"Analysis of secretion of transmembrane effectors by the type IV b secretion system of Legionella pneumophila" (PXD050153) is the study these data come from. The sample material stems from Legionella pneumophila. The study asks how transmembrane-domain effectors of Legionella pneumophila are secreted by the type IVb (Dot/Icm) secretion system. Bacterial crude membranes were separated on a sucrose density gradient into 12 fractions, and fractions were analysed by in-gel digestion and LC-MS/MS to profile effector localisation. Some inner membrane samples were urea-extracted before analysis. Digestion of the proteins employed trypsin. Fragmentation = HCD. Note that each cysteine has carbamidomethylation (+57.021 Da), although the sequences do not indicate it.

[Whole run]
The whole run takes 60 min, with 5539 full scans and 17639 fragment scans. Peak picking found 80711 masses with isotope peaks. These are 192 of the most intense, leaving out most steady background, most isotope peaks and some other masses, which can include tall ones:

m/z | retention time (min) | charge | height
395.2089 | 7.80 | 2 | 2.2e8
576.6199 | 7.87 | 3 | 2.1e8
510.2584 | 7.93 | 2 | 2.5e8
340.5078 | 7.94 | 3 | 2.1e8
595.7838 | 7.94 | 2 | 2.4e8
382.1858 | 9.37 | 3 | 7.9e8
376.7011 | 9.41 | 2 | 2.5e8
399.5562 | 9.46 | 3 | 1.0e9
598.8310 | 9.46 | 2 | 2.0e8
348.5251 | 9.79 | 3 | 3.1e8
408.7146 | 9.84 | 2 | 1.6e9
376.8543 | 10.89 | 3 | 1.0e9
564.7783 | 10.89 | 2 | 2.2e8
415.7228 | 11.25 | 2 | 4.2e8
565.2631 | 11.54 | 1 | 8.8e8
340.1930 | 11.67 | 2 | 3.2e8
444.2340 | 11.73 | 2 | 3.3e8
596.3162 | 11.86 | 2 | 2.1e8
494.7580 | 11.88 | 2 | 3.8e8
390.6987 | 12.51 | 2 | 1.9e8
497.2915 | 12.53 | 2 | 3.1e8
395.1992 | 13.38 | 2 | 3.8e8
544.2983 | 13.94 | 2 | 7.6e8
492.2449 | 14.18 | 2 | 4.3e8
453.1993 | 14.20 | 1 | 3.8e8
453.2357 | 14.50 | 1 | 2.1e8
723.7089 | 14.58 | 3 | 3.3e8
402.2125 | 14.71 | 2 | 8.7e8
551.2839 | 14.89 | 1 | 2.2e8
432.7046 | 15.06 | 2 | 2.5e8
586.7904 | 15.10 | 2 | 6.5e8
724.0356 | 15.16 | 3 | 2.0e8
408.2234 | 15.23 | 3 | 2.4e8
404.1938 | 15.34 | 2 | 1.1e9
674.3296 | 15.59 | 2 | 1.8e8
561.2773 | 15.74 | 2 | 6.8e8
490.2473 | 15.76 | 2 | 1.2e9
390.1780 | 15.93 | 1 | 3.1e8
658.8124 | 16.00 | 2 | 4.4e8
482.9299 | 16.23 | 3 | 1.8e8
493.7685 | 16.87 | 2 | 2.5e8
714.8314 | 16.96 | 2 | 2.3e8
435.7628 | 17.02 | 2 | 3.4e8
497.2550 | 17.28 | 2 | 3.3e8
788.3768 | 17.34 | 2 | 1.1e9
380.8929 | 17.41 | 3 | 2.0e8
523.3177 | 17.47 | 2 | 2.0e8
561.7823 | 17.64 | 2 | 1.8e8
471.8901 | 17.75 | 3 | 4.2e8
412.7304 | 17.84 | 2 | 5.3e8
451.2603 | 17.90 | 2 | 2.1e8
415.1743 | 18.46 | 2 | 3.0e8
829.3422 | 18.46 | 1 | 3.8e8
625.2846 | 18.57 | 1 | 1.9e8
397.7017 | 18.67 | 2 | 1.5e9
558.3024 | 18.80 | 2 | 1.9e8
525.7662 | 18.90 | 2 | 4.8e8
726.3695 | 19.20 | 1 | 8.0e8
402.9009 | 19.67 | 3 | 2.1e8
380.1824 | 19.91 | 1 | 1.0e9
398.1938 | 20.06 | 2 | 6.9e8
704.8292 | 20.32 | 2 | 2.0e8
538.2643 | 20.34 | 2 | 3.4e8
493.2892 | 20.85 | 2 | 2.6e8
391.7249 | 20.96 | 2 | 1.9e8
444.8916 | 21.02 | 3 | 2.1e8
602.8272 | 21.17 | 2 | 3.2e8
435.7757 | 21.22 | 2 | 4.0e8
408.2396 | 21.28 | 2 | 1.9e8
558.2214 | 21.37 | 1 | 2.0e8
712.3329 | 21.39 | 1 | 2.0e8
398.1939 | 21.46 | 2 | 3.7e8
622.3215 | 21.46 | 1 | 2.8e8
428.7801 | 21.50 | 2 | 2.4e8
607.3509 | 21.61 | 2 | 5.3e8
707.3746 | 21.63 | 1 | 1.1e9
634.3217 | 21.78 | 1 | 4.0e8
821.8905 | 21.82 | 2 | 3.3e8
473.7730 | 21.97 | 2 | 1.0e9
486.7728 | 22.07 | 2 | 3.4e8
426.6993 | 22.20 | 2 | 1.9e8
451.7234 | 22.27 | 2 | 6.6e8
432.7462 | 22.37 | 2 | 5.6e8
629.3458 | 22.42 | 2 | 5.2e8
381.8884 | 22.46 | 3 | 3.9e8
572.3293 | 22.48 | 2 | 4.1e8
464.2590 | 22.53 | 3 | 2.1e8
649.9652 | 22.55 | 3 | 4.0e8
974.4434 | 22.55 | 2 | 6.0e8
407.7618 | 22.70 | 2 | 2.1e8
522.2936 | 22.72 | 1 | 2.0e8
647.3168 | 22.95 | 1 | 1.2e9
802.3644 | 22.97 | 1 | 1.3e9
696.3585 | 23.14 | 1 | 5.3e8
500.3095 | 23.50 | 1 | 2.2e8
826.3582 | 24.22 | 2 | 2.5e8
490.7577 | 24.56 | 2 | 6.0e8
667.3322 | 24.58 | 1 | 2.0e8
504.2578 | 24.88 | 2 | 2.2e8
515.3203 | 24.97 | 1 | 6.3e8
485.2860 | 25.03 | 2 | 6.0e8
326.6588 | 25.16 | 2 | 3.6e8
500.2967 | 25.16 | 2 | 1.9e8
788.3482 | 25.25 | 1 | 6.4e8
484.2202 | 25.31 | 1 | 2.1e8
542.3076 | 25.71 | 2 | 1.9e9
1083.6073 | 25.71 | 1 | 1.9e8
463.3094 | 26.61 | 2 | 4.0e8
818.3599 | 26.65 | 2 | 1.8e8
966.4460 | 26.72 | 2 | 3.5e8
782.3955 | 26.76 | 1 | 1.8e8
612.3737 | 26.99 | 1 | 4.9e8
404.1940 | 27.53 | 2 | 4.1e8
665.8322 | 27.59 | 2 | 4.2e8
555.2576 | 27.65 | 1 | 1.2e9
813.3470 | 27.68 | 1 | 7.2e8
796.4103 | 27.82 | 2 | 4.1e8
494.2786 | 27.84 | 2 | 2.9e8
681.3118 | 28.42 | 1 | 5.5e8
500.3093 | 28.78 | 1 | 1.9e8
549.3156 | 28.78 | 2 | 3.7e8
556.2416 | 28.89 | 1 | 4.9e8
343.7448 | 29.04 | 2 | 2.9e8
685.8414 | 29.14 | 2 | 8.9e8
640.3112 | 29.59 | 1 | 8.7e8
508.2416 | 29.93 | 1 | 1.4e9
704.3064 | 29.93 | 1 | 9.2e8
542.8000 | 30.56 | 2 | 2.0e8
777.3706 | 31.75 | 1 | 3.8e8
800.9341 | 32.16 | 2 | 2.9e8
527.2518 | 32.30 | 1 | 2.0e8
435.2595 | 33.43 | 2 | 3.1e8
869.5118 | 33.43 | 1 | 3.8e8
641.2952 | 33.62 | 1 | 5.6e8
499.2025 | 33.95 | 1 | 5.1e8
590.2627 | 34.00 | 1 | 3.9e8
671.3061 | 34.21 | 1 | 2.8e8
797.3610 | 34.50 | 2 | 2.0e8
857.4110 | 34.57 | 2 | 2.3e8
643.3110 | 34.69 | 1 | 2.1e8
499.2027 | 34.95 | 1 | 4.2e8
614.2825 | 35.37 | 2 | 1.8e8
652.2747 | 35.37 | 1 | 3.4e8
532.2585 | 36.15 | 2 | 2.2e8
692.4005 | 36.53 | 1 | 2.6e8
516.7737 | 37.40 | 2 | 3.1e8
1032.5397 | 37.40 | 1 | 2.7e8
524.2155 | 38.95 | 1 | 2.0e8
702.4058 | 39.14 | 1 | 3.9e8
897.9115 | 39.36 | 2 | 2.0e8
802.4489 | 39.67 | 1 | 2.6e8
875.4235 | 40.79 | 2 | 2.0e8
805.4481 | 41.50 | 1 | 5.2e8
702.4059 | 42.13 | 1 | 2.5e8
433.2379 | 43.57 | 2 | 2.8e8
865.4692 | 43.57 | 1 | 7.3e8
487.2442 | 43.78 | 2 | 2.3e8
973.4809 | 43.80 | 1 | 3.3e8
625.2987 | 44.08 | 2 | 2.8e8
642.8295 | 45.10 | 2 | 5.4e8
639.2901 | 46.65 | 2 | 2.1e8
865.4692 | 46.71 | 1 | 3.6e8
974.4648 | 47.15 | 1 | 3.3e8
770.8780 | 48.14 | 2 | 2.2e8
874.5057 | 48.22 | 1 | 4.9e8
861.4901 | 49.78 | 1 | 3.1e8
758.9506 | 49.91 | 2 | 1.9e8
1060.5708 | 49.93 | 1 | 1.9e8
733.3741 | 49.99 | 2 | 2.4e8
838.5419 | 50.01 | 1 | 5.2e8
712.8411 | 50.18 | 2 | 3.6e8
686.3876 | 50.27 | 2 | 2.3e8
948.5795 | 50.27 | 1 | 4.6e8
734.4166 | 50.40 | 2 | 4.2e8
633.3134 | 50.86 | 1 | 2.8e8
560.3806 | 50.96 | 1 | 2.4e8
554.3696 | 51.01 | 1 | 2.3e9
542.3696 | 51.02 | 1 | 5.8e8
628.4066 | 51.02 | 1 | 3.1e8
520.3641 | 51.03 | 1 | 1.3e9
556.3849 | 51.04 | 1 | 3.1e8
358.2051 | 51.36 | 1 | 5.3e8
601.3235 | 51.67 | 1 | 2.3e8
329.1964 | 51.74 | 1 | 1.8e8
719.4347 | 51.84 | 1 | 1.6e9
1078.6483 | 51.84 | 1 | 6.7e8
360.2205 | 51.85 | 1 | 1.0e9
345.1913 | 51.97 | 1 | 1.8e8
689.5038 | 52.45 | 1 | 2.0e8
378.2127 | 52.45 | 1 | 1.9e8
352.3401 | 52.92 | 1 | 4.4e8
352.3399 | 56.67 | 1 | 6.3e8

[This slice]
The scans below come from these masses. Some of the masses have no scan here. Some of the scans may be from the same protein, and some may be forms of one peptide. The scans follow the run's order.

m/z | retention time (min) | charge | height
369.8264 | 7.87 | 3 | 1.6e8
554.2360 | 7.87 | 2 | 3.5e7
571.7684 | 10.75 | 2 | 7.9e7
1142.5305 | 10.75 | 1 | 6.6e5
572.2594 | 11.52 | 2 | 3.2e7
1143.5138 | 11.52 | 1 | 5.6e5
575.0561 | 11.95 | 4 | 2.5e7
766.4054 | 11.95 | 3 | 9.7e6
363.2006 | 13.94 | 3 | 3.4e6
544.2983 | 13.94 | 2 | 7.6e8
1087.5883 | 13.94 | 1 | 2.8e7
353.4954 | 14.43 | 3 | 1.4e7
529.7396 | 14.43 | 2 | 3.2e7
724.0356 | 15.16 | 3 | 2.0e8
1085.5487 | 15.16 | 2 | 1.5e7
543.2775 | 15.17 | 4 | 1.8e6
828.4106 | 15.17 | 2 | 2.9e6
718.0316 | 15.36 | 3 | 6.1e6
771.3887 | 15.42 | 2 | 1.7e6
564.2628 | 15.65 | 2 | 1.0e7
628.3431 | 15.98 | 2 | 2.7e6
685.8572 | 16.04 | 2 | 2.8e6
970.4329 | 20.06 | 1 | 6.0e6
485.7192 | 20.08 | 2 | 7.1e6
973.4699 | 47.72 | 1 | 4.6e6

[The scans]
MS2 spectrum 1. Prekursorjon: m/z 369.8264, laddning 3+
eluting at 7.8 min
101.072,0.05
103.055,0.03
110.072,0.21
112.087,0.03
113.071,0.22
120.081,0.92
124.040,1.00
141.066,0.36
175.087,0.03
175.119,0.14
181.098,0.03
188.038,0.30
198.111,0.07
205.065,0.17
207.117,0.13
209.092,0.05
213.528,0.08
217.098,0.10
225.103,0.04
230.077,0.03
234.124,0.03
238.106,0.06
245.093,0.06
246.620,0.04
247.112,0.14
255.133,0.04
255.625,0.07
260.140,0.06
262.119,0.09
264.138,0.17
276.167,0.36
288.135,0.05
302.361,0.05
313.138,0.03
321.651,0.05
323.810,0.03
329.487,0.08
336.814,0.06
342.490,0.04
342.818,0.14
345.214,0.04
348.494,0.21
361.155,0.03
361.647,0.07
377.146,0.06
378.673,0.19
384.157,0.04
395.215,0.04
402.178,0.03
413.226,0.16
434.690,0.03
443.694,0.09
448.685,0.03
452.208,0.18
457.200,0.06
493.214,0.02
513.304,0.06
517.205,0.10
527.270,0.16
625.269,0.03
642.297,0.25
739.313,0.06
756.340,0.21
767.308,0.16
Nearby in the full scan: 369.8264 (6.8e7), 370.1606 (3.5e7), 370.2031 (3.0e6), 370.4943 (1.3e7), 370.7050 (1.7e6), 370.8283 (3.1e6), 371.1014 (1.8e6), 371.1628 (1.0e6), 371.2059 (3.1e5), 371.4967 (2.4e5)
Rank 1: GM[+15.9949]FNDNHTR
Conf.: very strong
Protein: Transporter (JBJ86_07890, A0A128XDU8)
Interpreted peaks:
ion	m/z
y(1) +R	175.119
y(2) +T	276.167
y(3) +H	413.226
y(3)++	207.117
y(4) +N	527.270
y(4)++	264.138
y(5) +D	642.297
y(5)++	321.651
y(6) +N	756.340
y(6)++	378.673
y(7)++ +F	452.208
b(2) +GM[+15.9949]	205.065
y(3)-H2O	395.215
y(3)-H2O++	198.111
y(4)-H2O++	255.133
y(4)-NH3++	255.625
y(5)-NH3	625.269
y(5)-NH3++	313.138
y(6)-NH3	739.313
y(7)-NH3++	443.694
b(2)-CH4SO	141.066
b(3)-CH4SO	288.135
b(4)-CH4SO	402.178
b(5)-CH4SO	517.205
prec-CH4SO+++	348.494
internal ND	230.077
internal FN-CO	234.124
internal FN	262.119
internal FND	377.146
imm(H)	110.072
imm(R-NH3)	112.087
imm(F)	120.081

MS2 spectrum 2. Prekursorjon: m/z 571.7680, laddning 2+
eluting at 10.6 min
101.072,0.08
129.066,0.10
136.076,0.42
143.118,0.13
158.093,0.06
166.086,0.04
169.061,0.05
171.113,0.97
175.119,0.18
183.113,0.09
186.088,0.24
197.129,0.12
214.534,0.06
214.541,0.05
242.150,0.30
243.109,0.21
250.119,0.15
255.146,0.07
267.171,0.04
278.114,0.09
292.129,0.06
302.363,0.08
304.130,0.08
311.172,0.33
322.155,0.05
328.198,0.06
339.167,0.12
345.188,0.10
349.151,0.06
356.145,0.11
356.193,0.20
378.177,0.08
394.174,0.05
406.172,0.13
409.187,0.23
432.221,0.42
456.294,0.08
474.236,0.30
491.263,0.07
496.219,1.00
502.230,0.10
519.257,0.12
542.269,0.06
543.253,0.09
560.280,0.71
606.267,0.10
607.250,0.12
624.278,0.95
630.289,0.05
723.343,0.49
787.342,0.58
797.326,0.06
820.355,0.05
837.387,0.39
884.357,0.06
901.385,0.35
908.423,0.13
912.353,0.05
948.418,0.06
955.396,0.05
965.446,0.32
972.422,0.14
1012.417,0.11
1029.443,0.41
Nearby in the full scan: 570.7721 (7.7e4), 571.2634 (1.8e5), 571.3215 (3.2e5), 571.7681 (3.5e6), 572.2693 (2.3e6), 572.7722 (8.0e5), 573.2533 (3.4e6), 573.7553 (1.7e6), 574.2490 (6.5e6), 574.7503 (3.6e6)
Rank 1: LGANYQSSM[+15.9949]R
Conf.: very strong
Protein: Transporter (JBJ86_07890, A0A128XDU8)
Interpreted peaks:
ion	m/z
y(1) +R	175.119
y(2) +M[+15.9949]	322.155
y(3) +S	409.187
y(4) +S	496.219
y(5) +Q	624.278
y(6) +Y	787.342
y(6)++	394.174
y(7) +N	901.385
y(8) +A	972.422
y(9) +G	1029.443
b(2) +LG	171.113
b(3) +A	242.150
b(4) +N	356.193
b(5) +Y	519.257
y(1)-NH3	158.093
y(3)-CH4SO	345.188
y(4)-CH4SO	432.221
y(5)-CH4SO	560.280
y(5)-H2O	606.267
y(5)-NH3	607.250
y(5)-NH3++	304.130
y(6)-CH4SO	723.343
y(7)-CH4SO	837.387
y(7)-NH3	884.357
y(8)-CH4SO	908.423
y(8)-NH3	955.396
y(9)-CH4SO	965.446
y(9)-NH3	1012.417
b(4)-NH3	339.167
b(5)-NH3	502.230
b(6)-NH3	630.289
a(2)	143.118
a(4)	328.198
a(5)	491.263
internal GA	129.066
internal AN	186.088
internal GAN	243.109
internal NY-CO	250.119
internal NY	278.114
internal YQ	292.129
internal ANY	349.151
internal NYQ	406.172
imm(Q)	101.072
imm(Y)	136.076

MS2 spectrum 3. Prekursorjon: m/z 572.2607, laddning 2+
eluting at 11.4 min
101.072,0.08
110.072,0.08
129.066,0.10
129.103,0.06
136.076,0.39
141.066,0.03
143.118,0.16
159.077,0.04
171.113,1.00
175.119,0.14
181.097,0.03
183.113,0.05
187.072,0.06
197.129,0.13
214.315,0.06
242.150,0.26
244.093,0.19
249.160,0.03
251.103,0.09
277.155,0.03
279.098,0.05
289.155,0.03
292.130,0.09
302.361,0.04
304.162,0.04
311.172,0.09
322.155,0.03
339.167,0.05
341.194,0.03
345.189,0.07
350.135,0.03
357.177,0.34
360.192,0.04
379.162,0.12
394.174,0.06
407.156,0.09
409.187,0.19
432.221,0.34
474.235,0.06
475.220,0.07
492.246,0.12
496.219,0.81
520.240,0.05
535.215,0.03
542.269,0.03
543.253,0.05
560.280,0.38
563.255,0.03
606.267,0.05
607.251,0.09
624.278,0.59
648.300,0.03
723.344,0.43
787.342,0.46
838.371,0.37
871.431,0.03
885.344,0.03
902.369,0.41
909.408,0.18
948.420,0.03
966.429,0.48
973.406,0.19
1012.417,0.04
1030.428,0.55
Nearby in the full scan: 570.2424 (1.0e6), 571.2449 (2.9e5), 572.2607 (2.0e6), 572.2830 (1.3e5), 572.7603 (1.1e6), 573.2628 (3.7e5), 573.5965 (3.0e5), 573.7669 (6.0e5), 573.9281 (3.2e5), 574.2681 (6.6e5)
Compared with scan 2, this peptide measures about 0.99 Da heavier. The peaks in common include scan 2's b(3), y(1), y(2), y(3), y(4), y(5), y(6) and y(6)++. Moved by the same mass: that scan's b(4) to 357.177, b(5) to 520.240, y(7) to 902.369, y(8) to 973.406, y(9) to 1030.428.
Rank 1: LGAN[+0.9840]YQSSM[+15.9949]R
Conf.: very strong
Protein: Transporter (JBJ86_07890, A0A128XDU8)
Interpreted peaks:
ion	m/z
y(1) +R	175.119
y(2) +M[+15.9949]	322.155
y(3) +S	409.187
y(4) +S	496.219
y(5) +Q	624.278
y(6) +Y	787.342
y(6)++	394.174
y(7) +N[+0.9840]	902.369
y(8) +A	973.406
y(9) +G	1030.428
b(2) +LG	171.113
b(3) +A	242.150
b(4) +N[+0.9840]	357.177
b(5) +Y	520.240
b(6) +Q	648.300
y(3)-CH4SO	345.189
y(4)-CH4SO	432.221
y(5)-CH4SO	560.280
y(5)-H2O	606.267
y(5)-NH3	607.251
y(6)-CH4SO	723.344
y(7)-CH4SO	838.371
y(7)-NH3	885.344
y(8)-CH4SO	909.408
y(9)-CH4SO	966.429
y(9)-H2O	1012.417
b(4)-H2O	339.167
a(2)	143.118
a(5)	492.246
prec-H2O++	563.255
internal GA	129.066
internal AN[+0.9840]-CO	159.077
internal AN[+0.9840]	187.072
internal GAN[+0.9840]	244.093
internal N[+0.9840]Y-CO	251.103
internal N[+0.9840]Y	279.098
internal YQ	292.130
internal AN[+0.9840]Y	350.135
internal YQS	379.162
internal N[+0.9840]YQ	407.156
imm(Q)	101.072
imm(Y)	136.076

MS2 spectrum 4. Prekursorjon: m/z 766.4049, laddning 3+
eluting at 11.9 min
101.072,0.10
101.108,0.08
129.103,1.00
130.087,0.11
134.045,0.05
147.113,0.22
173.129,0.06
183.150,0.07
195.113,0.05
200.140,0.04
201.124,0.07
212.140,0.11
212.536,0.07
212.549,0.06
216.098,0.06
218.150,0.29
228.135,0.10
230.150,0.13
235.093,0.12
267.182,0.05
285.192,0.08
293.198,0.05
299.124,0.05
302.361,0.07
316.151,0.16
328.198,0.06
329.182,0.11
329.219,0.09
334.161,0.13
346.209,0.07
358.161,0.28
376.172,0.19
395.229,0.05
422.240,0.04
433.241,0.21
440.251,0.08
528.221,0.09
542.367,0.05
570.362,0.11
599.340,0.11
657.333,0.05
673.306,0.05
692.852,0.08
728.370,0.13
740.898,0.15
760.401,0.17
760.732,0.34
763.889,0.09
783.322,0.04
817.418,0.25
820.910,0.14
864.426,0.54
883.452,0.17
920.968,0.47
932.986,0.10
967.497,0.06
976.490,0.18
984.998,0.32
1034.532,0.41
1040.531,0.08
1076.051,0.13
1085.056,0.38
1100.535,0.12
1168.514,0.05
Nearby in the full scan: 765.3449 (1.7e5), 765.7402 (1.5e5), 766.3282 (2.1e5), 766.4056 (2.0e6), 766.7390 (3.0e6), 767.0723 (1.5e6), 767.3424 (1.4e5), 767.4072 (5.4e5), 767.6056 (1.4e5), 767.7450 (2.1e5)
Rank 1: KTVQLSNAAAGRPADNGNVSQAK
Conf.: very strong
Protein: Transporter (JBJ86_07890, A0A128XDU8)
Interpreted peaks:
ion	m/z
y(1) +K	147.113
y(2) +A	218.150
y(3) +Q	346.209
y(4) +S	433.241
y(8)	817.418
y(11) +PAD	1100.535
y(13)++ +GR	657.333
y(14)++ +A	692.852
y(15)++ +A	728.370
y(16)++ +A	763.889
y(17)++ +N	820.910
y(18)++ +S	864.426
y(19)++ +L	920.968
y(20)++ +Q	984.998
y(21)++ +V	1034.532
y(22)++ +T	1085.056
b(2) +KT	230.150
b(3) +V	329.219
b(5) +QL	570.362
b(12)++	599.340
b(15)++ +PAD	740.898
b(18)++ +NGN	883.452
b(19)++ +V	932.986
b(21)++ +SQ	1040.531
b(22)++ +A	1076.051
y(1)-H2O	129.103
y(1)-NH3	130.087
y(2)-H2O	200.140
y(2)-NH3	201.124
y(3)-H2O	328.198
y(3)-NH3	329.182
b(2)-H2O	212.140
b(4)-NH3	440.251
b(20)-H2O++	967.497
a(1)	101.108
a(5)	542.367
prec-H2O+++	760.401
prec-NH3+++	760.732
internal SQ	216.098
internal VQ	228.135
imm(Q)	101.072

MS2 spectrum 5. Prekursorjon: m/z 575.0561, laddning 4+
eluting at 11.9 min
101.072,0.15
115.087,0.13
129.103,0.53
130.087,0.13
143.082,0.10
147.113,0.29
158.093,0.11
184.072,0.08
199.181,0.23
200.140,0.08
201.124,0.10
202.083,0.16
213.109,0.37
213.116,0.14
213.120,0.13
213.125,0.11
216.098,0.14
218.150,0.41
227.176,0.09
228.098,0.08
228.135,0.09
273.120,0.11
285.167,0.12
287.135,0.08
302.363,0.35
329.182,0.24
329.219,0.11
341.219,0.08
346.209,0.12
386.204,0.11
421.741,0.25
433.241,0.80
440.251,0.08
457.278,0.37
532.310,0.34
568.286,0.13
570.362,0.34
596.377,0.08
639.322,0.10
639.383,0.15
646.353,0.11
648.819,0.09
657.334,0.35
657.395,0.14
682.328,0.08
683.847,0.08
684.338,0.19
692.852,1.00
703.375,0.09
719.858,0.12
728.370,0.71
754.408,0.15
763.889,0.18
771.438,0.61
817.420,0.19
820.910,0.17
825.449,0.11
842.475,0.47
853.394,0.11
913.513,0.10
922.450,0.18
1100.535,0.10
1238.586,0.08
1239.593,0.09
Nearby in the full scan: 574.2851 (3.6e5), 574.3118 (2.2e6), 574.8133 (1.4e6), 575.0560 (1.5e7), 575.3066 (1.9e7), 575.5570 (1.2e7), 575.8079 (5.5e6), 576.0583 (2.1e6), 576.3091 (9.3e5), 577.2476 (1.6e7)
The same neutral mass as scan 4, at another charge and at about the same time. The peaks in common include scan 4's y(4), y(8), y(11), y(13)++, y(14)++, y(15)++, y(16)++ and y(17)++.
Rank 1: KTVQLSNAAAGRPADNGNVSQAK
Conf.: very strong
Protein: Transporter (JBJ86_07890, A0A128XDU8)
Interpreted peaks:
ion	m/z
y(1) +K	147.113
y(2) +A	218.150
y(3) +Q	346.209
y(4) +S	433.241
y(5) +V	532.310
y(6) +N	646.353
y(7) +G	703.375
y(8) +N	817.420
y(11) +PAD	1100.535
y(13)++ +GR	657.334
y(14)++ +A	692.852
y(15)++ +A	728.370
y(16)++ +A	763.889
y(17)++ +N	820.910
b(3) +KTV	329.219
b(4) +Q	457.278
b(5) +L	570.362
b(6) +S	657.395
b(7) +N	771.438
b(8) +A	842.475
b(8)++	421.741
b(9) +A	913.513
y(1)-H2O	129.103
y(1)-NH3	130.087
y(2)-H2O	200.140
y(2)-NH3	201.124
y(3)-NH3	329.182
y(13)-NH3++	648.819
y(14)-H2O++	683.847
y(14)-NH3++	684.338
y(15)-NH3++	719.858
b(2)-NH3	213.125
b(4)-NH3	440.251
b(6)-H2O	639.383
b(7)-NH3	754.408
b(8)-NH3	825.449
internal AA-CO	115.087
internal AA	143.082
internal SN-H2O	184.072
internal SN	202.083
internal SQ	216.098
internal VQ	228.135
internal SNA	273.120
internal AGR	285.167
internal SQA	287.135
internal VQL	341.219
internal LSNA	386.204
imm(Q)	101.072

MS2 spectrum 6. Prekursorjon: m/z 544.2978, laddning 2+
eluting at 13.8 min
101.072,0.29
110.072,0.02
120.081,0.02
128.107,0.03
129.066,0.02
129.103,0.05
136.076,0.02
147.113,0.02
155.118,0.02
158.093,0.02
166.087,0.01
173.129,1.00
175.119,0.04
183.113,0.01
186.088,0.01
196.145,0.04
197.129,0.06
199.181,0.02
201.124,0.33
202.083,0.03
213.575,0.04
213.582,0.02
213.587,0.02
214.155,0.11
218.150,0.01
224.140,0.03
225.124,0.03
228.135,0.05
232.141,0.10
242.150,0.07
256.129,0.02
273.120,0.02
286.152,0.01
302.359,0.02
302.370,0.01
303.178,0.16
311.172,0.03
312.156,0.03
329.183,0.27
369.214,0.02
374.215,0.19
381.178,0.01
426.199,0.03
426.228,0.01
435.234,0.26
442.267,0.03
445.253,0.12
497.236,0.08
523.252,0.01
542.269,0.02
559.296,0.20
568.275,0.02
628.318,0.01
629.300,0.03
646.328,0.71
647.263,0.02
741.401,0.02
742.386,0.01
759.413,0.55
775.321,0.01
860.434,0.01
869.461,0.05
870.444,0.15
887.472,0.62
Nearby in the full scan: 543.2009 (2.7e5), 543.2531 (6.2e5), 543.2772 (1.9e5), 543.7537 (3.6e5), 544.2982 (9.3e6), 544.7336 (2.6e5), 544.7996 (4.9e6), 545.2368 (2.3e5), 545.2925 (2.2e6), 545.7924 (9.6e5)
Rank 1: TVQLSNAAAGR
Conf.: very strong
Protein: Transporter (JBJ86_07890, A0A128XDU8)
Interpreted peaks:
ion	m/z
y(1) +R	175.119
y(2) +G	232.141
y(3) +A	303.178
y(4) +A	374.215
y(5) +A	445.253
y(6) +N	559.296
y(7) +S	646.328
y(8) +L	759.413
y(9) +Q	887.472
b(2) +TV	201.124
b(3) +Q	329.183
b(4) +L	442.267
y(1)-NH3	158.093
y(3)-NH3	286.152
y(6)-NH3	542.269
y(7)-H2O	628.318
y(7)-NH3	629.300
y(8)-H2O	741.401
y(8)-NH3	742.386
y(9)-H2O	869.461
y(9)-NH3	870.444
y(9)-H2O++	435.234
b(2)-H2O	183.113
b(3)-H2O	311.172
b(3)-NH3	312.156
a(2)	173.129
internal AG	129.066
internal NA	186.088
internal SN	202.083
internal QL-CO	214.155
internal VQ	228.135
internal QL	242.150
internal SNA	273.120
imm(Q)	101.072

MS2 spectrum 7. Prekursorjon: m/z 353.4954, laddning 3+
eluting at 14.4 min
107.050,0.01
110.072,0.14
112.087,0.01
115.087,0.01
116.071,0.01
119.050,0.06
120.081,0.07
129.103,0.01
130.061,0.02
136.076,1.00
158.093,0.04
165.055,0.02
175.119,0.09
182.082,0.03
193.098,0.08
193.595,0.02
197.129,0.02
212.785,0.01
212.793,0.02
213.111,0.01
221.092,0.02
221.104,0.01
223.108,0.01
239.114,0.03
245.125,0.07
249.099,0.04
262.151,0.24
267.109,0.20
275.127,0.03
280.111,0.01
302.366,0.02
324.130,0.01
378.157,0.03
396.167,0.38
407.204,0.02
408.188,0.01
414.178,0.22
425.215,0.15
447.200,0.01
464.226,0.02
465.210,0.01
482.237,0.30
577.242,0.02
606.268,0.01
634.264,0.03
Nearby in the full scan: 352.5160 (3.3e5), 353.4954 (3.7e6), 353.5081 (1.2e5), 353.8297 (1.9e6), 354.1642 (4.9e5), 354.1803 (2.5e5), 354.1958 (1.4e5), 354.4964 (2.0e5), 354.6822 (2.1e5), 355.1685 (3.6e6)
Rank 1: HEFYGYSR
Conf.: very strong
Protein: Transporter (JBJ86_07890, A0A128XDU8)
Interpreted peaks:
ion	m/z
y(1) +R	175.119
y(2) +S	262.151
y(3) +Y	425.215
y(3)++	213.111
y(4) +G	482.237
b(2) +HE	267.109
b(3) +F	414.178
b(4) +Y	577.242
b(5) +G	634.264
y(1)-NH3	158.093
y(2)-NH3	245.125
y(3)-H2O	407.204
y(3)-NH3	408.188
y(4)-H2O	464.226
y(4)-NH3	465.210
b(2)-H2O	249.099
b(3)-H2O	396.167
a(2)	239.114
a(5)	606.268
internal YG-CO	193.098
internal YG	221.092
imm(H)	110.072
imm(R-NH3)	112.087
imm(F)	120.081
imm(Y)	136.076

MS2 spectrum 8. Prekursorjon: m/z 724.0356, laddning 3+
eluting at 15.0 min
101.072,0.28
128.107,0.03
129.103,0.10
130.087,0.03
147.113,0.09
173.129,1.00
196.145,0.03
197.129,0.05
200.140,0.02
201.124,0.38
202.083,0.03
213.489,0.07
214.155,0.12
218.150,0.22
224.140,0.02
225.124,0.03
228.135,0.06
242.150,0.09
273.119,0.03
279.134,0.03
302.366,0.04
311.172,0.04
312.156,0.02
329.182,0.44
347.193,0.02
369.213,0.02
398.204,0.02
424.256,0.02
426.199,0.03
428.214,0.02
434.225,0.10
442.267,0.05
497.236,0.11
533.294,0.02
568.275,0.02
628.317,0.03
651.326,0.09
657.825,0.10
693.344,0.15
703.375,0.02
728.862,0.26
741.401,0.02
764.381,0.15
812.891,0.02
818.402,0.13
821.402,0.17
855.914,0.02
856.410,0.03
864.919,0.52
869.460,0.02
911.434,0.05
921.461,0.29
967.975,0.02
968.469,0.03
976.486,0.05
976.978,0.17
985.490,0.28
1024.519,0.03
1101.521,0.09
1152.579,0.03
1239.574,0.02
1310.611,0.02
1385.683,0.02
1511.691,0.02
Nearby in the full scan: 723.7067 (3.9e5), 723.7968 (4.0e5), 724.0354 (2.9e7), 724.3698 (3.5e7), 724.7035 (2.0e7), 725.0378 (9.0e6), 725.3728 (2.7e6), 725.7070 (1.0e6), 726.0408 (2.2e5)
Relative to scan 4, this peptide measures about 127.11 Da lighter. Shared peaks include scan 4's y(1) and y(2). Moved by the same mass, divided by the ion's charge: scan 4's b(21)++ to 976.978 (b(20)++ here), y(20)++ to 921.461 (y(19)++ here).
Rank 1: TVQLSNAAAGRPADNGNVSQ[+0.9840]AK
Conf.: very strong
Protein: Transporter (JBJ86_07890, A0A128XDU8)
Interpreted peaks:
ion	m/z
y(1) +K	147.113
y(2) +A	218.150
y(3) +Q[+0.9840]	347.193
y(4) +S	434.225
y(5) +V	533.294
y(8) +NGN	818.402
y(11) +PAD	1101.521
y(13)++ +GR	657.825
y(14) +A	1385.683
y(14)++	693.344
y(15)++ +A	728.862
y(16)++ +A	764.381
y(17)++ +N	821.402
y(18)++ +S	864.919
y(19)++ +L	921.461
y(20)++ +Q	985.490
b(2) +TV	201.124
b(3) +Q	329.182
b(4) +L	442.267
b(20)++	976.978
y(1)-H2O	129.103
y(1)-NH3	130.087
y(2)-H2O	200.140
y(17)-NH3++	812.891
y(18)-H2O++	855.914
y(18)-NH3++	856.410
y(20)-H2O++	976.486
b(3)-H2O	311.172
b(3)-NH3	312.156
b(4)-H2O	424.256
b(20)-H2O++	967.975
b(20)-NH3++	968.469
a(2)	173.129
internal SN	202.083
internal QL-CO	214.155
internal VQ	228.135
internal QL	242.150
internal SNA	273.119
imm(Q)	101.072

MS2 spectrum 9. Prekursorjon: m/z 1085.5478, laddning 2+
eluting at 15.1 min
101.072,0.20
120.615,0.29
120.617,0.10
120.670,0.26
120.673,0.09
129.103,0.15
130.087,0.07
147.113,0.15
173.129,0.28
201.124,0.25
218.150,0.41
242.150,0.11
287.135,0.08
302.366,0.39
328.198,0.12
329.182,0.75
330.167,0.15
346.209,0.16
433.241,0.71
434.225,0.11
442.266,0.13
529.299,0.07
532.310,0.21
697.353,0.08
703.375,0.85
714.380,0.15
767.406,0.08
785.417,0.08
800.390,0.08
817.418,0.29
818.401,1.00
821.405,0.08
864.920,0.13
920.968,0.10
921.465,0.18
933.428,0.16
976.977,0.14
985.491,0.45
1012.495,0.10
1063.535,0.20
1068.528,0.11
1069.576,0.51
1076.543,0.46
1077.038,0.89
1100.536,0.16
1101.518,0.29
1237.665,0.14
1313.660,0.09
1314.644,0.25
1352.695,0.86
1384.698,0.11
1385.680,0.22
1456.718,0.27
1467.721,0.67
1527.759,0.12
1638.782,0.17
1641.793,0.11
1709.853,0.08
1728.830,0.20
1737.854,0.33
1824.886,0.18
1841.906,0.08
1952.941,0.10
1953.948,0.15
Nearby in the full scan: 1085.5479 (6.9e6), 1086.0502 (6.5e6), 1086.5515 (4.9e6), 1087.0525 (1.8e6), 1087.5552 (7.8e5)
Same neutral mass as scan 8, at another charge and at about the same time. A modification may sit on another residue here, which would move the fragments between the two sites. The peaks in common include that scan's y(2), y(8), y(11), y(14), y(17)++, y(18)++, y(19)++ and y(20)++.
Rank 1: TVQLSNAAAGRPADN[+0.9840]GNVSQAK
Conf.: very strong
Protein: Transporter (JBJ86_07890, A0A128XDU8)
Interpreted peaks:
ion	m/z
y(1) +K	147.113
y(2) +A	218.150
y(3) +Q	346.209
y(4) +S	433.241
y(5) +V	532.310
y(7) +GN	703.375
y(8) +N[+0.9840]	818.401
y(9) +D	933.428
y(11) +PA	1101.518
y(13) +GR	1314.644
y(14) +A	1385.680
y(15) +A	1456.718
y(16) +A	1527.759
y(17) +N	1641.793
y(17)++	821.405
y(18) +S	1728.830
y(18)++	864.920
y(19) +L	1841.906
y(19)++	921.465
y(20)++ +Q	985.491
b(2) +TV	201.124
b(3) +Q	329.182
b(4) +L	442.266
b(5) +S	529.299
b(7) +NA	714.380
b(8) +A	785.417
b(11) +AGR	1069.576
b(13) +PA	1237.665
b(14) +D	1352.695
b(15) +N[+0.9840]	1467.721
b(17) +GN	1638.782
b(18) +V	1737.854
b(19) +S	1824.886
b(20) +Q	1952.941
b(20)++	976.977
b(21)++ +A	1012.495
y(1)-H2O	129.103
y(1)-NH3	130.087
y(3)-H2O	328.198
y(8)-H2O	800.390
b(7)-NH3	697.353
b(8)-H2O	767.406
a(2)	173.129
a(18)	1709.853
prec-H2O++	1076.543
prec-NH3++	1077.038
internal QL	242.150
internal SQA	287.135
imm(Q)	101.072
b(20) 13C	1953.948

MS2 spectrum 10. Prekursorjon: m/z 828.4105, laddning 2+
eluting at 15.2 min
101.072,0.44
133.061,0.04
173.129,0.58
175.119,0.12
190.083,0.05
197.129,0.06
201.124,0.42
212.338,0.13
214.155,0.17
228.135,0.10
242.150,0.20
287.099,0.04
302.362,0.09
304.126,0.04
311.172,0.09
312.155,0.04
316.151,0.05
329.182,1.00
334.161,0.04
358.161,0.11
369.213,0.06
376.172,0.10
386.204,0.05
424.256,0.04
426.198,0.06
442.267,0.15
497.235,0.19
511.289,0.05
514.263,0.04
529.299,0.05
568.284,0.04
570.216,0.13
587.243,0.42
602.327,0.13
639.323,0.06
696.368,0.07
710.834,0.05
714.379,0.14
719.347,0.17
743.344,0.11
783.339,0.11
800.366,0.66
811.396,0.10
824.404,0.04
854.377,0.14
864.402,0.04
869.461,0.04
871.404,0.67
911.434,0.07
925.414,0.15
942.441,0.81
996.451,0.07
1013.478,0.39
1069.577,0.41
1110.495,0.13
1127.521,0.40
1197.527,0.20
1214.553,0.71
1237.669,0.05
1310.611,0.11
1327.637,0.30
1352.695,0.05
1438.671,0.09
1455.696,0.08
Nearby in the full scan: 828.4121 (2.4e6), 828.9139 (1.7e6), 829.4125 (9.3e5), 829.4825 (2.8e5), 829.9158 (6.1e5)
Against scan 6, the neutral mass is about 568.23 Da heavier. Shared peaks include that scan's b(2), b(3) and b(4). Shifted by that mass: scan 6's y(1) to 743.344 (y(7) here), y(2) to 800.366 (y(8) here), y(3) to 871.404 (y(9) here), y(4) to 942.441 (y(10) here), y(5) to 1013.478 (y(11) here).
Rank 1: TVQLSNAAAGRPADNGN
Conf.: very strong
Protein: Transporter (JBJ86_07890, A0A128XDU8)
Interpreted peaks:
ion	m/z
y(1) +N	133.061
y(2) +G	190.083
y(3) +N	304.126
y(6) +PAD	587.243
y(7) +R	743.344
y(8) +G	800.366
y(9) +A	871.404
y(10) +A	942.441
y(11) +A	1013.478
y(12) +N	1127.521
y(13) +S	1214.553
y(14) +L	1327.637
y(15) +Q	1455.696
b(2) +TV	201.124
b(3) +Q	329.182
b(4) +L	442.267
b(5) +S	529.299
b(7) +NA	714.379
b(11)	1069.577
b(13) +PA	1237.669
b(14) +D	1352.695
y(3)-NH3	287.099
y(6)-NH3	570.216
y(8)-NH3	783.339
y(9)-NH3	854.377
y(10)-NH3	925.414
y(11)-NH3	996.451
y(12)-NH3	1110.495
y(13)-NH3	1197.527
y(14)-NH3	1310.611
y(15)-NH3	1438.671
y(15)-H2O++	719.347
b(3)-H2O	311.172
b(3)-NH3	312.155
b(4)-H2O	424.256
b(5)-H2O	511.289
b(7)-H2O	696.368
a(2)	173.129
internal QL-CO	214.155
internal VQ	228.135
internal QL	242.150
internal LSNA	386.204
imm(Q)	101.072

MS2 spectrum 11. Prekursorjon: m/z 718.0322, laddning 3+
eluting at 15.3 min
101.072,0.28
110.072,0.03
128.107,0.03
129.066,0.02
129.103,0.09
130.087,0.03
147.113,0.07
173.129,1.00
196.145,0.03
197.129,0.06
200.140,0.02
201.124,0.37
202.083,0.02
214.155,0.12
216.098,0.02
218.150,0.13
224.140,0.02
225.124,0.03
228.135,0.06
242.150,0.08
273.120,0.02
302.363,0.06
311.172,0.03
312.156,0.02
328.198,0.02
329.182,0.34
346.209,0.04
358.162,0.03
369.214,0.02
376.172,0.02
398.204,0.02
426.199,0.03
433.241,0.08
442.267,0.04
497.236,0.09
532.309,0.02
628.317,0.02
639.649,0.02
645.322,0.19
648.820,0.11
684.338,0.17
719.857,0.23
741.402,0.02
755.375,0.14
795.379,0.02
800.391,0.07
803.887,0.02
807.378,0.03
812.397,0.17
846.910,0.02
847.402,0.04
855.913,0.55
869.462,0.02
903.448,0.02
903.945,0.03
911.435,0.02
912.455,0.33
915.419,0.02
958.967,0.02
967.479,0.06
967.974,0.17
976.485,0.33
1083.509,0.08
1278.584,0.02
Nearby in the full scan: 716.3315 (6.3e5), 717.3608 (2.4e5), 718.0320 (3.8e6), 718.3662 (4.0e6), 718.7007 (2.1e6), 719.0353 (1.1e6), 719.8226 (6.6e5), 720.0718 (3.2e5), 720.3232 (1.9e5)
Rank 1: TVQLSNAAAGRPADN[-17.0265]GNVSQAK
Conf.: very weak
Not ruled out: TVQLSNAAAGRPADNGN[-17.0265]VSQAK, very weak
These differ only in where the modification sits.
Protein: Transporter (JBJ86_07890, A0A128XDU8), if the peptide is right
Interpreted peaks under the best match:
ion	m/z
y(1) +K	147.113
y(2) +A	218.150
y(3) +Q	346.209
y(4) +S	433.241
y(5) +V	532.309
y(8) +N[-17.0265]GN	800.391
y(9) +D	915.419
y(11) +PA	1083.509
y(13)++ +GR	648.820
y(14)++ +A	684.338
y(15)++ +A	719.857
y(16)++ +A	755.375
y(17)++ +N	812.397
y(18)++ +S	855.913
y(19)++ +L	912.455
y(20)++ +Q	976.485
b(2) +TV	201.124
b(3) +Q	329.182
b(4) +L	442.267
b(19)++	903.945
b(20)++ +Q	967.974
y(1)-H2O	129.103
y(1)-NH3	130.087
y(2)-H2O	200.140
y(3)-H2O	328.198
y(17)-NH3++	803.887
y(18)-H2O++	846.910
y(18)-NH3++	847.402
y(19)-H2O++	903.448
y(20)-H2O++	967.479
b(3)-H2O	311.172
b(3)-NH3	312.156
b(20)-H2O++	958.967
a(2)	173.129
internal AG	129.066
internal SN	202.083
internal QL-CO	214.155
internal SQ	216.098
internal VQ	228.135
internal QL	242.150
internal SNA	273.120
imm(Q)	101.072

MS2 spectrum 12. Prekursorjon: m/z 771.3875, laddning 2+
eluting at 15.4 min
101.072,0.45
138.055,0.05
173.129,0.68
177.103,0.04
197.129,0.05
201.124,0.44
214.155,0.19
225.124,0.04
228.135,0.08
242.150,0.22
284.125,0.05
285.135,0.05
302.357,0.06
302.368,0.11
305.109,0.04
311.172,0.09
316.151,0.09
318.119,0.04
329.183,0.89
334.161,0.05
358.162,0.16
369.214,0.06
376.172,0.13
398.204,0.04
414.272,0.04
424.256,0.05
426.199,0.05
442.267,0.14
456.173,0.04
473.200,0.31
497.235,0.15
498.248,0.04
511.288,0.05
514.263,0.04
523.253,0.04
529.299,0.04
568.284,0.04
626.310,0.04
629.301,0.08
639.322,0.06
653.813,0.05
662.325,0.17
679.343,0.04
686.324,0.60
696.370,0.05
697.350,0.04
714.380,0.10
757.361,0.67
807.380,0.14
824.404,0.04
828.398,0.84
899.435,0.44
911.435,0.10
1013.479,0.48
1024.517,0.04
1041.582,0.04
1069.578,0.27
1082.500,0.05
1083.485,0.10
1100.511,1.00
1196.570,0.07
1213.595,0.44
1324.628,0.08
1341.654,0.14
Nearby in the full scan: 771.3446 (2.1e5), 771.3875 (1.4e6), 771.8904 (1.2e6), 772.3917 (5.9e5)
Against scan 10, the neutral mass is about 114.05 Da lighter. The peaks in common include that scan's b(2), b(3), b(4), b(5), b(7) and b(11). Moved by the same mass: scan 10's y(6) to 473.200 (y(5) here), y(7) to 629.301 (y(6) here), y(8) to 686.324 (y(7) here), y(9) to 757.361 (y(8) here), y(10) to 828.398 (y(9) here).
Rank 1: TVQLSNAAAGRPADNG
Conf.: very strong
Protein: Transporter (JBJ86_07890, A0A128XDU8)
Interpreted peaks:
ion	m/z
y(3) +DNG	305.109
y(5) +PA	473.200
y(6) +R	629.301
y(7) +G	686.324
y(8) +A	757.361
y(9) +A	828.398
y(10) +A	899.435
y(11) +N	1013.479
y(12) +S	1100.511
y(13) +L	1213.595
y(14) +Q	1341.654
b(2) +TV	201.124
b(3) +Q	329.183
b(4) +L	442.267
b(5) +S	529.299
b(7) +NA	714.380
b(11)	1069.578
y(5)-NH3	456.173
y(12)-H2O	1082.500
y(12)-NH3	1083.485
y(13)-NH3	1196.570
y(14)-NH3	1324.628
y(14)-H2O++	662.325
b(3)-H2O	311.172
b(4)-H2O	424.256
b(5)-H2O	511.288
b(6)-NH3	626.310
b(7)-H2O	696.370
b(7)-NH3	697.350
a(2)	173.129
a(4)	414.272
a(11)	1041.582
internal QL-CO	214.155
internal VQ	228.135
internal QL	242.150
internal PAD	284.125
imm(Q)	101.072

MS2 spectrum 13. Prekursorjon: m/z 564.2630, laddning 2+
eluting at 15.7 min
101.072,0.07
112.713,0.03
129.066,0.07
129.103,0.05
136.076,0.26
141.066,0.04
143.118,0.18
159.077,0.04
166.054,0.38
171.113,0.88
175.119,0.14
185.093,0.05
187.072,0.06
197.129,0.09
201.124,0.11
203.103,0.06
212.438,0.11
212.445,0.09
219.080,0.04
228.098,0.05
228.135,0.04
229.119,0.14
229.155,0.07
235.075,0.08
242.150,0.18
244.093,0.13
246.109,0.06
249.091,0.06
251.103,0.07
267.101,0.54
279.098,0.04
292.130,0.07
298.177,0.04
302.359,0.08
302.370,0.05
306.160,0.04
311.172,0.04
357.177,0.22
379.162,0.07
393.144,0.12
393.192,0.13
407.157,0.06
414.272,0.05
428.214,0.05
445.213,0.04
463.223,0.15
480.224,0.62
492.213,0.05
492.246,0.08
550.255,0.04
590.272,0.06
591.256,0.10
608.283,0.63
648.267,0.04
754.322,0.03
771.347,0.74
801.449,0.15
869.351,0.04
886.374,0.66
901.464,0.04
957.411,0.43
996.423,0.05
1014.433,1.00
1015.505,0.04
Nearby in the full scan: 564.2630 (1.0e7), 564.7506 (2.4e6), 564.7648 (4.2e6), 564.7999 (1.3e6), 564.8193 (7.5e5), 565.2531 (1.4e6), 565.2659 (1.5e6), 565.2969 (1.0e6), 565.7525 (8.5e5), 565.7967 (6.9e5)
Against scan 3, the neutral mass is about 16.00 Da lighter. Shared peaks include scan 3's b(2), b(3), b(4) and y(1). Shifted by that mass: that scan's y(2) to 306.160, y(3) to 393.192, y(4) to 480.224, y(5) to 608.283, y(6) to 771.347.
Rank 1: LGAN[+0.9840]YQSSMR
Conf.: very strong
Protein: Transporter (JBJ86_07890, A0A128XDU8)
Interpreted peaks:
ion	m/z
y(1) +R	175.119
y(2) +M	306.160
y(3) +S	393.192
y(4) +S	480.224
y(5) +Q	608.283
y(6) +Y	771.347
y(7) +N[+0.9840]	886.374
y(8) +A	957.411
y(9) +G	1014.433
b(2) +LG	171.113
b(3) +A	242.150
b(4) +N[+0.9840]	357.177
y(5)-H2O	590.272
y(5)-NH3	591.256
y(6)-NH3	754.322
y(7)-NH3	869.351
y(9)-H2O	996.423
a(2)	143.118
internal GA	129.066
internal AN[+0.9840]-CO	159.077
internal AN[+0.9840]	187.072
internal SM	219.080
internal GAN[+0.9840]	244.093
internal N[+0.9840]Y-CO	251.103
internal N[+0.9840]Y	279.098
internal YQ	292.130
internal YQS	379.162
internal N[+0.9840]YQ	407.157
imm(Q)	101.072
imm(Y)	136.076

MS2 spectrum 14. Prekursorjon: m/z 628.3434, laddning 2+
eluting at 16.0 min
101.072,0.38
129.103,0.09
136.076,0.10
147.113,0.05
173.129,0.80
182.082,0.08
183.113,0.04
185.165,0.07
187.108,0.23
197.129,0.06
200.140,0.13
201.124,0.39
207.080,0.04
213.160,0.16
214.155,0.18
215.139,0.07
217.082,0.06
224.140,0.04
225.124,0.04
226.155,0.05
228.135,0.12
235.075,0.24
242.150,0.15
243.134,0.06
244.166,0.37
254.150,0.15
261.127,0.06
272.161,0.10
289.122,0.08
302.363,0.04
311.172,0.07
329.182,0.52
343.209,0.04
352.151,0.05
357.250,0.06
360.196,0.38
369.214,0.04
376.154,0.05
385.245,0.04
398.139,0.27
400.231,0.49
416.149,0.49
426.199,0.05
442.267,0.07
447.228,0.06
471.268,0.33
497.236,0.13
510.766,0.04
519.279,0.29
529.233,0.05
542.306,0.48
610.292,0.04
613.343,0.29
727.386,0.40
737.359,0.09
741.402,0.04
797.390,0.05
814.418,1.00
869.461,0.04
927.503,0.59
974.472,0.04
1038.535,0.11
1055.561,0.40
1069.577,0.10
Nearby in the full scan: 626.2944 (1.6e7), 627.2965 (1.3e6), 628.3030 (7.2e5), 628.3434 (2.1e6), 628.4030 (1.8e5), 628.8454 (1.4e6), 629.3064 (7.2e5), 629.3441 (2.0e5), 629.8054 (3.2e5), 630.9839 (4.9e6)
Compared with scan 6, the neutral mass is about 168.09 Da heavier. The peaks in common include scan 6's b(2), b(3) and b(4). Shifted by that mass: that scan's y(1) to 343.209 (y(3) here), y(2) to 400.231 (y(4) here), y(3) to 471.268 (y(5) here), y(4) to 542.306 (y(6) here), y(5) to 613.343 (y(7) here).
Rank 1: TVQLSNAAAGRPA
Conf.: very strong
Protein: Transporter (JBJ86_07890, A0A128XDU8)
Interpreted peaks:
ion	m/z
y(2) +PA	187.108
y(3) +R	343.209
y(4) +G	400.231
y(5) +A	471.268
y(6) +A	542.306
y(7) +A	613.343
y(8) +N	727.386
y(9) +S	814.418
y(10) +L	927.503
y(11) +Q	1055.561
b(2) +TV	201.124
b(3) +Q	329.182
b(4) +L	442.267
b(11)	1069.577
y(9)-NH3	797.390
y(11)-NH3	1038.535
y(11)-H2O++	519.279
b(2)-H2O	183.113
b(3)-H2O	311.172
a(2)	173.129
internal VQ-CO	200.140
internal QL-CO	214.155
internal VQ	228.135
internal QL	242.150
imm(Q)	101.072

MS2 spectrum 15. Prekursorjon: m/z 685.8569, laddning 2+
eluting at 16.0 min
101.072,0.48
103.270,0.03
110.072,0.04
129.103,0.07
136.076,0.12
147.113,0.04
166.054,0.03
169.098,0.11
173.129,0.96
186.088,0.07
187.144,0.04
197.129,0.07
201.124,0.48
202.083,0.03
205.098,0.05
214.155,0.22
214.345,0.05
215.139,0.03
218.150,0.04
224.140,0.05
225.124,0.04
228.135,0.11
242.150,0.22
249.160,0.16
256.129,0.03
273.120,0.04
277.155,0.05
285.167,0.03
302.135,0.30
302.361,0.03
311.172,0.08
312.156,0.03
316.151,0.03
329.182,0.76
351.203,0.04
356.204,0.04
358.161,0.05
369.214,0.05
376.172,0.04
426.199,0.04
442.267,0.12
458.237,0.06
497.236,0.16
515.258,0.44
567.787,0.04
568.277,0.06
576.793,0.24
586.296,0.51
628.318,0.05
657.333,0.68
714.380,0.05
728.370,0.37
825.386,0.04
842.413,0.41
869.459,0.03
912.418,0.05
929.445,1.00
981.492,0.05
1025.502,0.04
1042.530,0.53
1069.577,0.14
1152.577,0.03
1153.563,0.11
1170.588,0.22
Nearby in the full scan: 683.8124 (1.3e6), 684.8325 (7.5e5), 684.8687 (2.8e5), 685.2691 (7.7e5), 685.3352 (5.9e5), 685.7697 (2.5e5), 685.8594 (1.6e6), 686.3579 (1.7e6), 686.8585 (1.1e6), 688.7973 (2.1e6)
Compared with scan 14, the neutral mass is about 115.03 Da heavier. The peaks in common include scan 14's b(2), b(3), b(4) and b(11). Moved by the same mass: scan 14's y(2) to 302.135 (y(3) here), y(3) to 458.237 (y(4) here), y(4) to 515.258 (y(5) here), y(5) to 586.296 (y(6) here), y(6) to 657.333 (y(7) here).
Rank 1: TVQLSNAAAGRPAD
Conf.: very strong
Protein: Transporter (JBJ86_07890, A0A128XDU8)
Interpreted peaks:
ion	m/z
y(3) +PAD	302.135
y(4) +R	458.237
y(5) +G	515.258
y(6) +A	586.296
y(7) +A	657.333
y(8) +A	728.370
y(9) +N	842.413
y(10) +S	929.445
y(11) +L	1042.530
y(12) +Q	1170.588
b(2) +TV	201.124
b(3) +Q	329.182
b(4) +L	442.267
b(7) +SNA	714.380
b(11)	1069.577
y(9)-NH3	825.386
y(10)-NH3	912.418
y(11)-NH3	1025.502
y(12)-H2O	1152.577
y(12)-NH3	1153.563
y(12)-H2O++	576.793
b(3)-H2O	311.172
b(3)-NH3	312.156
a(2)	173.129
internal PA	169.098
internal NA	186.088
internal SN	202.083
internal QL-CO	214.155
internal VQ	228.135
internal QL	242.150
internal SNA	273.120
internal AGR	285.167
internal AAGR	356.204
imm(Q)	101.072

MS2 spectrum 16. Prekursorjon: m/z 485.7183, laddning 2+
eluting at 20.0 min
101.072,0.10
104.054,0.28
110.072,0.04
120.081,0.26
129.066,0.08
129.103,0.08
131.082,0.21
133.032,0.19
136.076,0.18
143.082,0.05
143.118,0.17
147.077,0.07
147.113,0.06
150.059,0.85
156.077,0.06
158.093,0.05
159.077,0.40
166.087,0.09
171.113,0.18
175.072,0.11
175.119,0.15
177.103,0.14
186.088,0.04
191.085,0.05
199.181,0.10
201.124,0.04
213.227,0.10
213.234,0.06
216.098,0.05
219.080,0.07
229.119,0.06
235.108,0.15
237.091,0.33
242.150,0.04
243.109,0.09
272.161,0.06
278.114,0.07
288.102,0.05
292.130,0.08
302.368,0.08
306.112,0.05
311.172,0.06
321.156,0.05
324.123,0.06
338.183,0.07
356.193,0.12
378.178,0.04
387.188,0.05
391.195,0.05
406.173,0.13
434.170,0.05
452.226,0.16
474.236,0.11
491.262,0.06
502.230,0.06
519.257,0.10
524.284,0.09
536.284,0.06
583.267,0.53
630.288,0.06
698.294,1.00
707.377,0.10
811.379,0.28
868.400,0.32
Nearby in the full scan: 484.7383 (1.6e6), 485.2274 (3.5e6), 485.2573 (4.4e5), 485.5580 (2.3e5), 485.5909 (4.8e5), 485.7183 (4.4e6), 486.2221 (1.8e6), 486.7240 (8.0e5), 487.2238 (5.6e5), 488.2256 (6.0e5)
Against scan 2, this peptide measures about 172.10 Da lighter. Shared peaks include scan 2's b(2), b(3), b(4) and b(5). Moved by the same mass: that scan's y(2) to 150.059 (y(1) here), y(3) to 237.091 (y(2) here), y(4) to 324.123 (y(3) here).
Rank 1: LGANYQSSM
Conf.: very strong
Protein: Transporter (JBJ86_07890, A0A128XDU8)
Interpreted peaks:
ion	m/z
y(1) +M	150.059
y(2) +S	237.091
y(3) +S	324.123
b(2) +LG	171.113
b(3) +A	242.150
b(4) +N	356.193
b(5) +Y	519.257
y(2)-H2O	219.080
y(3)-H2O	306.112
y(4)-H2O	434.170
b(4)-H2O	338.183
b(5)-NH3	502.230
b(6)-NH3	630.288
a(2)	143.118
a(5)	491.262
internal GAN	243.109
internal NYQ	406.173
imm(Q)	101.072
imm(M)	104.054
imm(Y)	136.076

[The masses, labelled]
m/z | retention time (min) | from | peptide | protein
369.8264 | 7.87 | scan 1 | GM[+15.9949]FNDNHTR | Transporter (A0A128XDU8)
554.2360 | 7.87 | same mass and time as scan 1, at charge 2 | GM[+15.9949]FNDNHTR | Transporter (A0A128XDU8)
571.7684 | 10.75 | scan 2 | LGANYQSSM[+15.9949]R | Transporter (A0A128XDU8)
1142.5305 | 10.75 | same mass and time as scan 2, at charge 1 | LGANYQSSM[+15.9949]R | Transporter (A0A128XDU8)
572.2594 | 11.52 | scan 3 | LGAN[+0.9840]YQSSM[+15.9949]R | Transporter (A0A128XDU8)
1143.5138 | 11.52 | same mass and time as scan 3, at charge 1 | LGAN[+0.9840]YQSSM[+15.9949]R | Transporter (A0A128XDU8)
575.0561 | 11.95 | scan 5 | KTVQLSNAAAGRPADNGNVSQAK | Transporter (A0A128XDU8)
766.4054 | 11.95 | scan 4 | KTVQLSNAAAGRPADNGNVSQAK | Transporter (A0A128XDU8)
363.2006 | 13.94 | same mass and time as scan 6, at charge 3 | TVQLSNAAAGR | Transporter (A0A128XDU8)
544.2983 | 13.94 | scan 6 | TVQLSNAAAGR | Transporter (A0A128XDU8)
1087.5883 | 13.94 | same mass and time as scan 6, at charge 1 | TVQLSNAAAGR | Transporter (A0A128XDU8)
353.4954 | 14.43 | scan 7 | HEFYGYSR | Transporter (A0A128XDU8)
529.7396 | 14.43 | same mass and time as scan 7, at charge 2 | HEFYGYSR | Transporter (A0A128XDU8)
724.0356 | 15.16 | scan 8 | TVQLSNAAAGRPADNGNVSQ[+0.9840]AK | Transporter (A0A128XDU8)
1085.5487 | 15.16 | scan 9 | TVQLSNAAAGRPADN[+0.9840]GNVSQAK | Transporter (A0A128XDU8)
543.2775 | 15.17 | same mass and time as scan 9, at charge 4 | TVQLSNAAAGRPADN[+0.9840]GNVSQAK | Transporter (A0A128XDU8)
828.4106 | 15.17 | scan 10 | TVQLSNAAAGRPADNGN | Transporter (A0A128XDU8)
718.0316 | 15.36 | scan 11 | TVQLSNAAAGRPADN[-17.0265]GNVSQAK (only a guess) | Transporter (A0A128XDU8), if the peptide is right
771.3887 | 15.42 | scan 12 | TVQLSNAAAGRPADNG | Transporter (A0A128XDU8)
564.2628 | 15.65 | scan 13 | LGAN[+0.9840]YQSSMR | Transporter (A0A128XDU8)
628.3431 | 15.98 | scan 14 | TVQLSNAAAGRPA | Transporter (A0A128XDU8)
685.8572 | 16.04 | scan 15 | TVQLSNAAAGRPAD | Transporter (A0A128XDU8)
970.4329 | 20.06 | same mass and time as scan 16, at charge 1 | LGANYQSSM | Transporter (A0A128XDU8)
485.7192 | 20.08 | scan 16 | LGANYQSSM | Transporter (A0A128XDU8)
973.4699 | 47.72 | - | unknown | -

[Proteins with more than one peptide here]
- Scans 1, 2, 3, 4, 5, 6, 7, 8, 9, 10, 12, 13, 14, 15 and 16: 11 peptides of Transporter (JBJ86_07890, A0A128XDU8). These scans cover residues 250-276 and 342-364 of its 492 residues. Scan 11 may belong here too.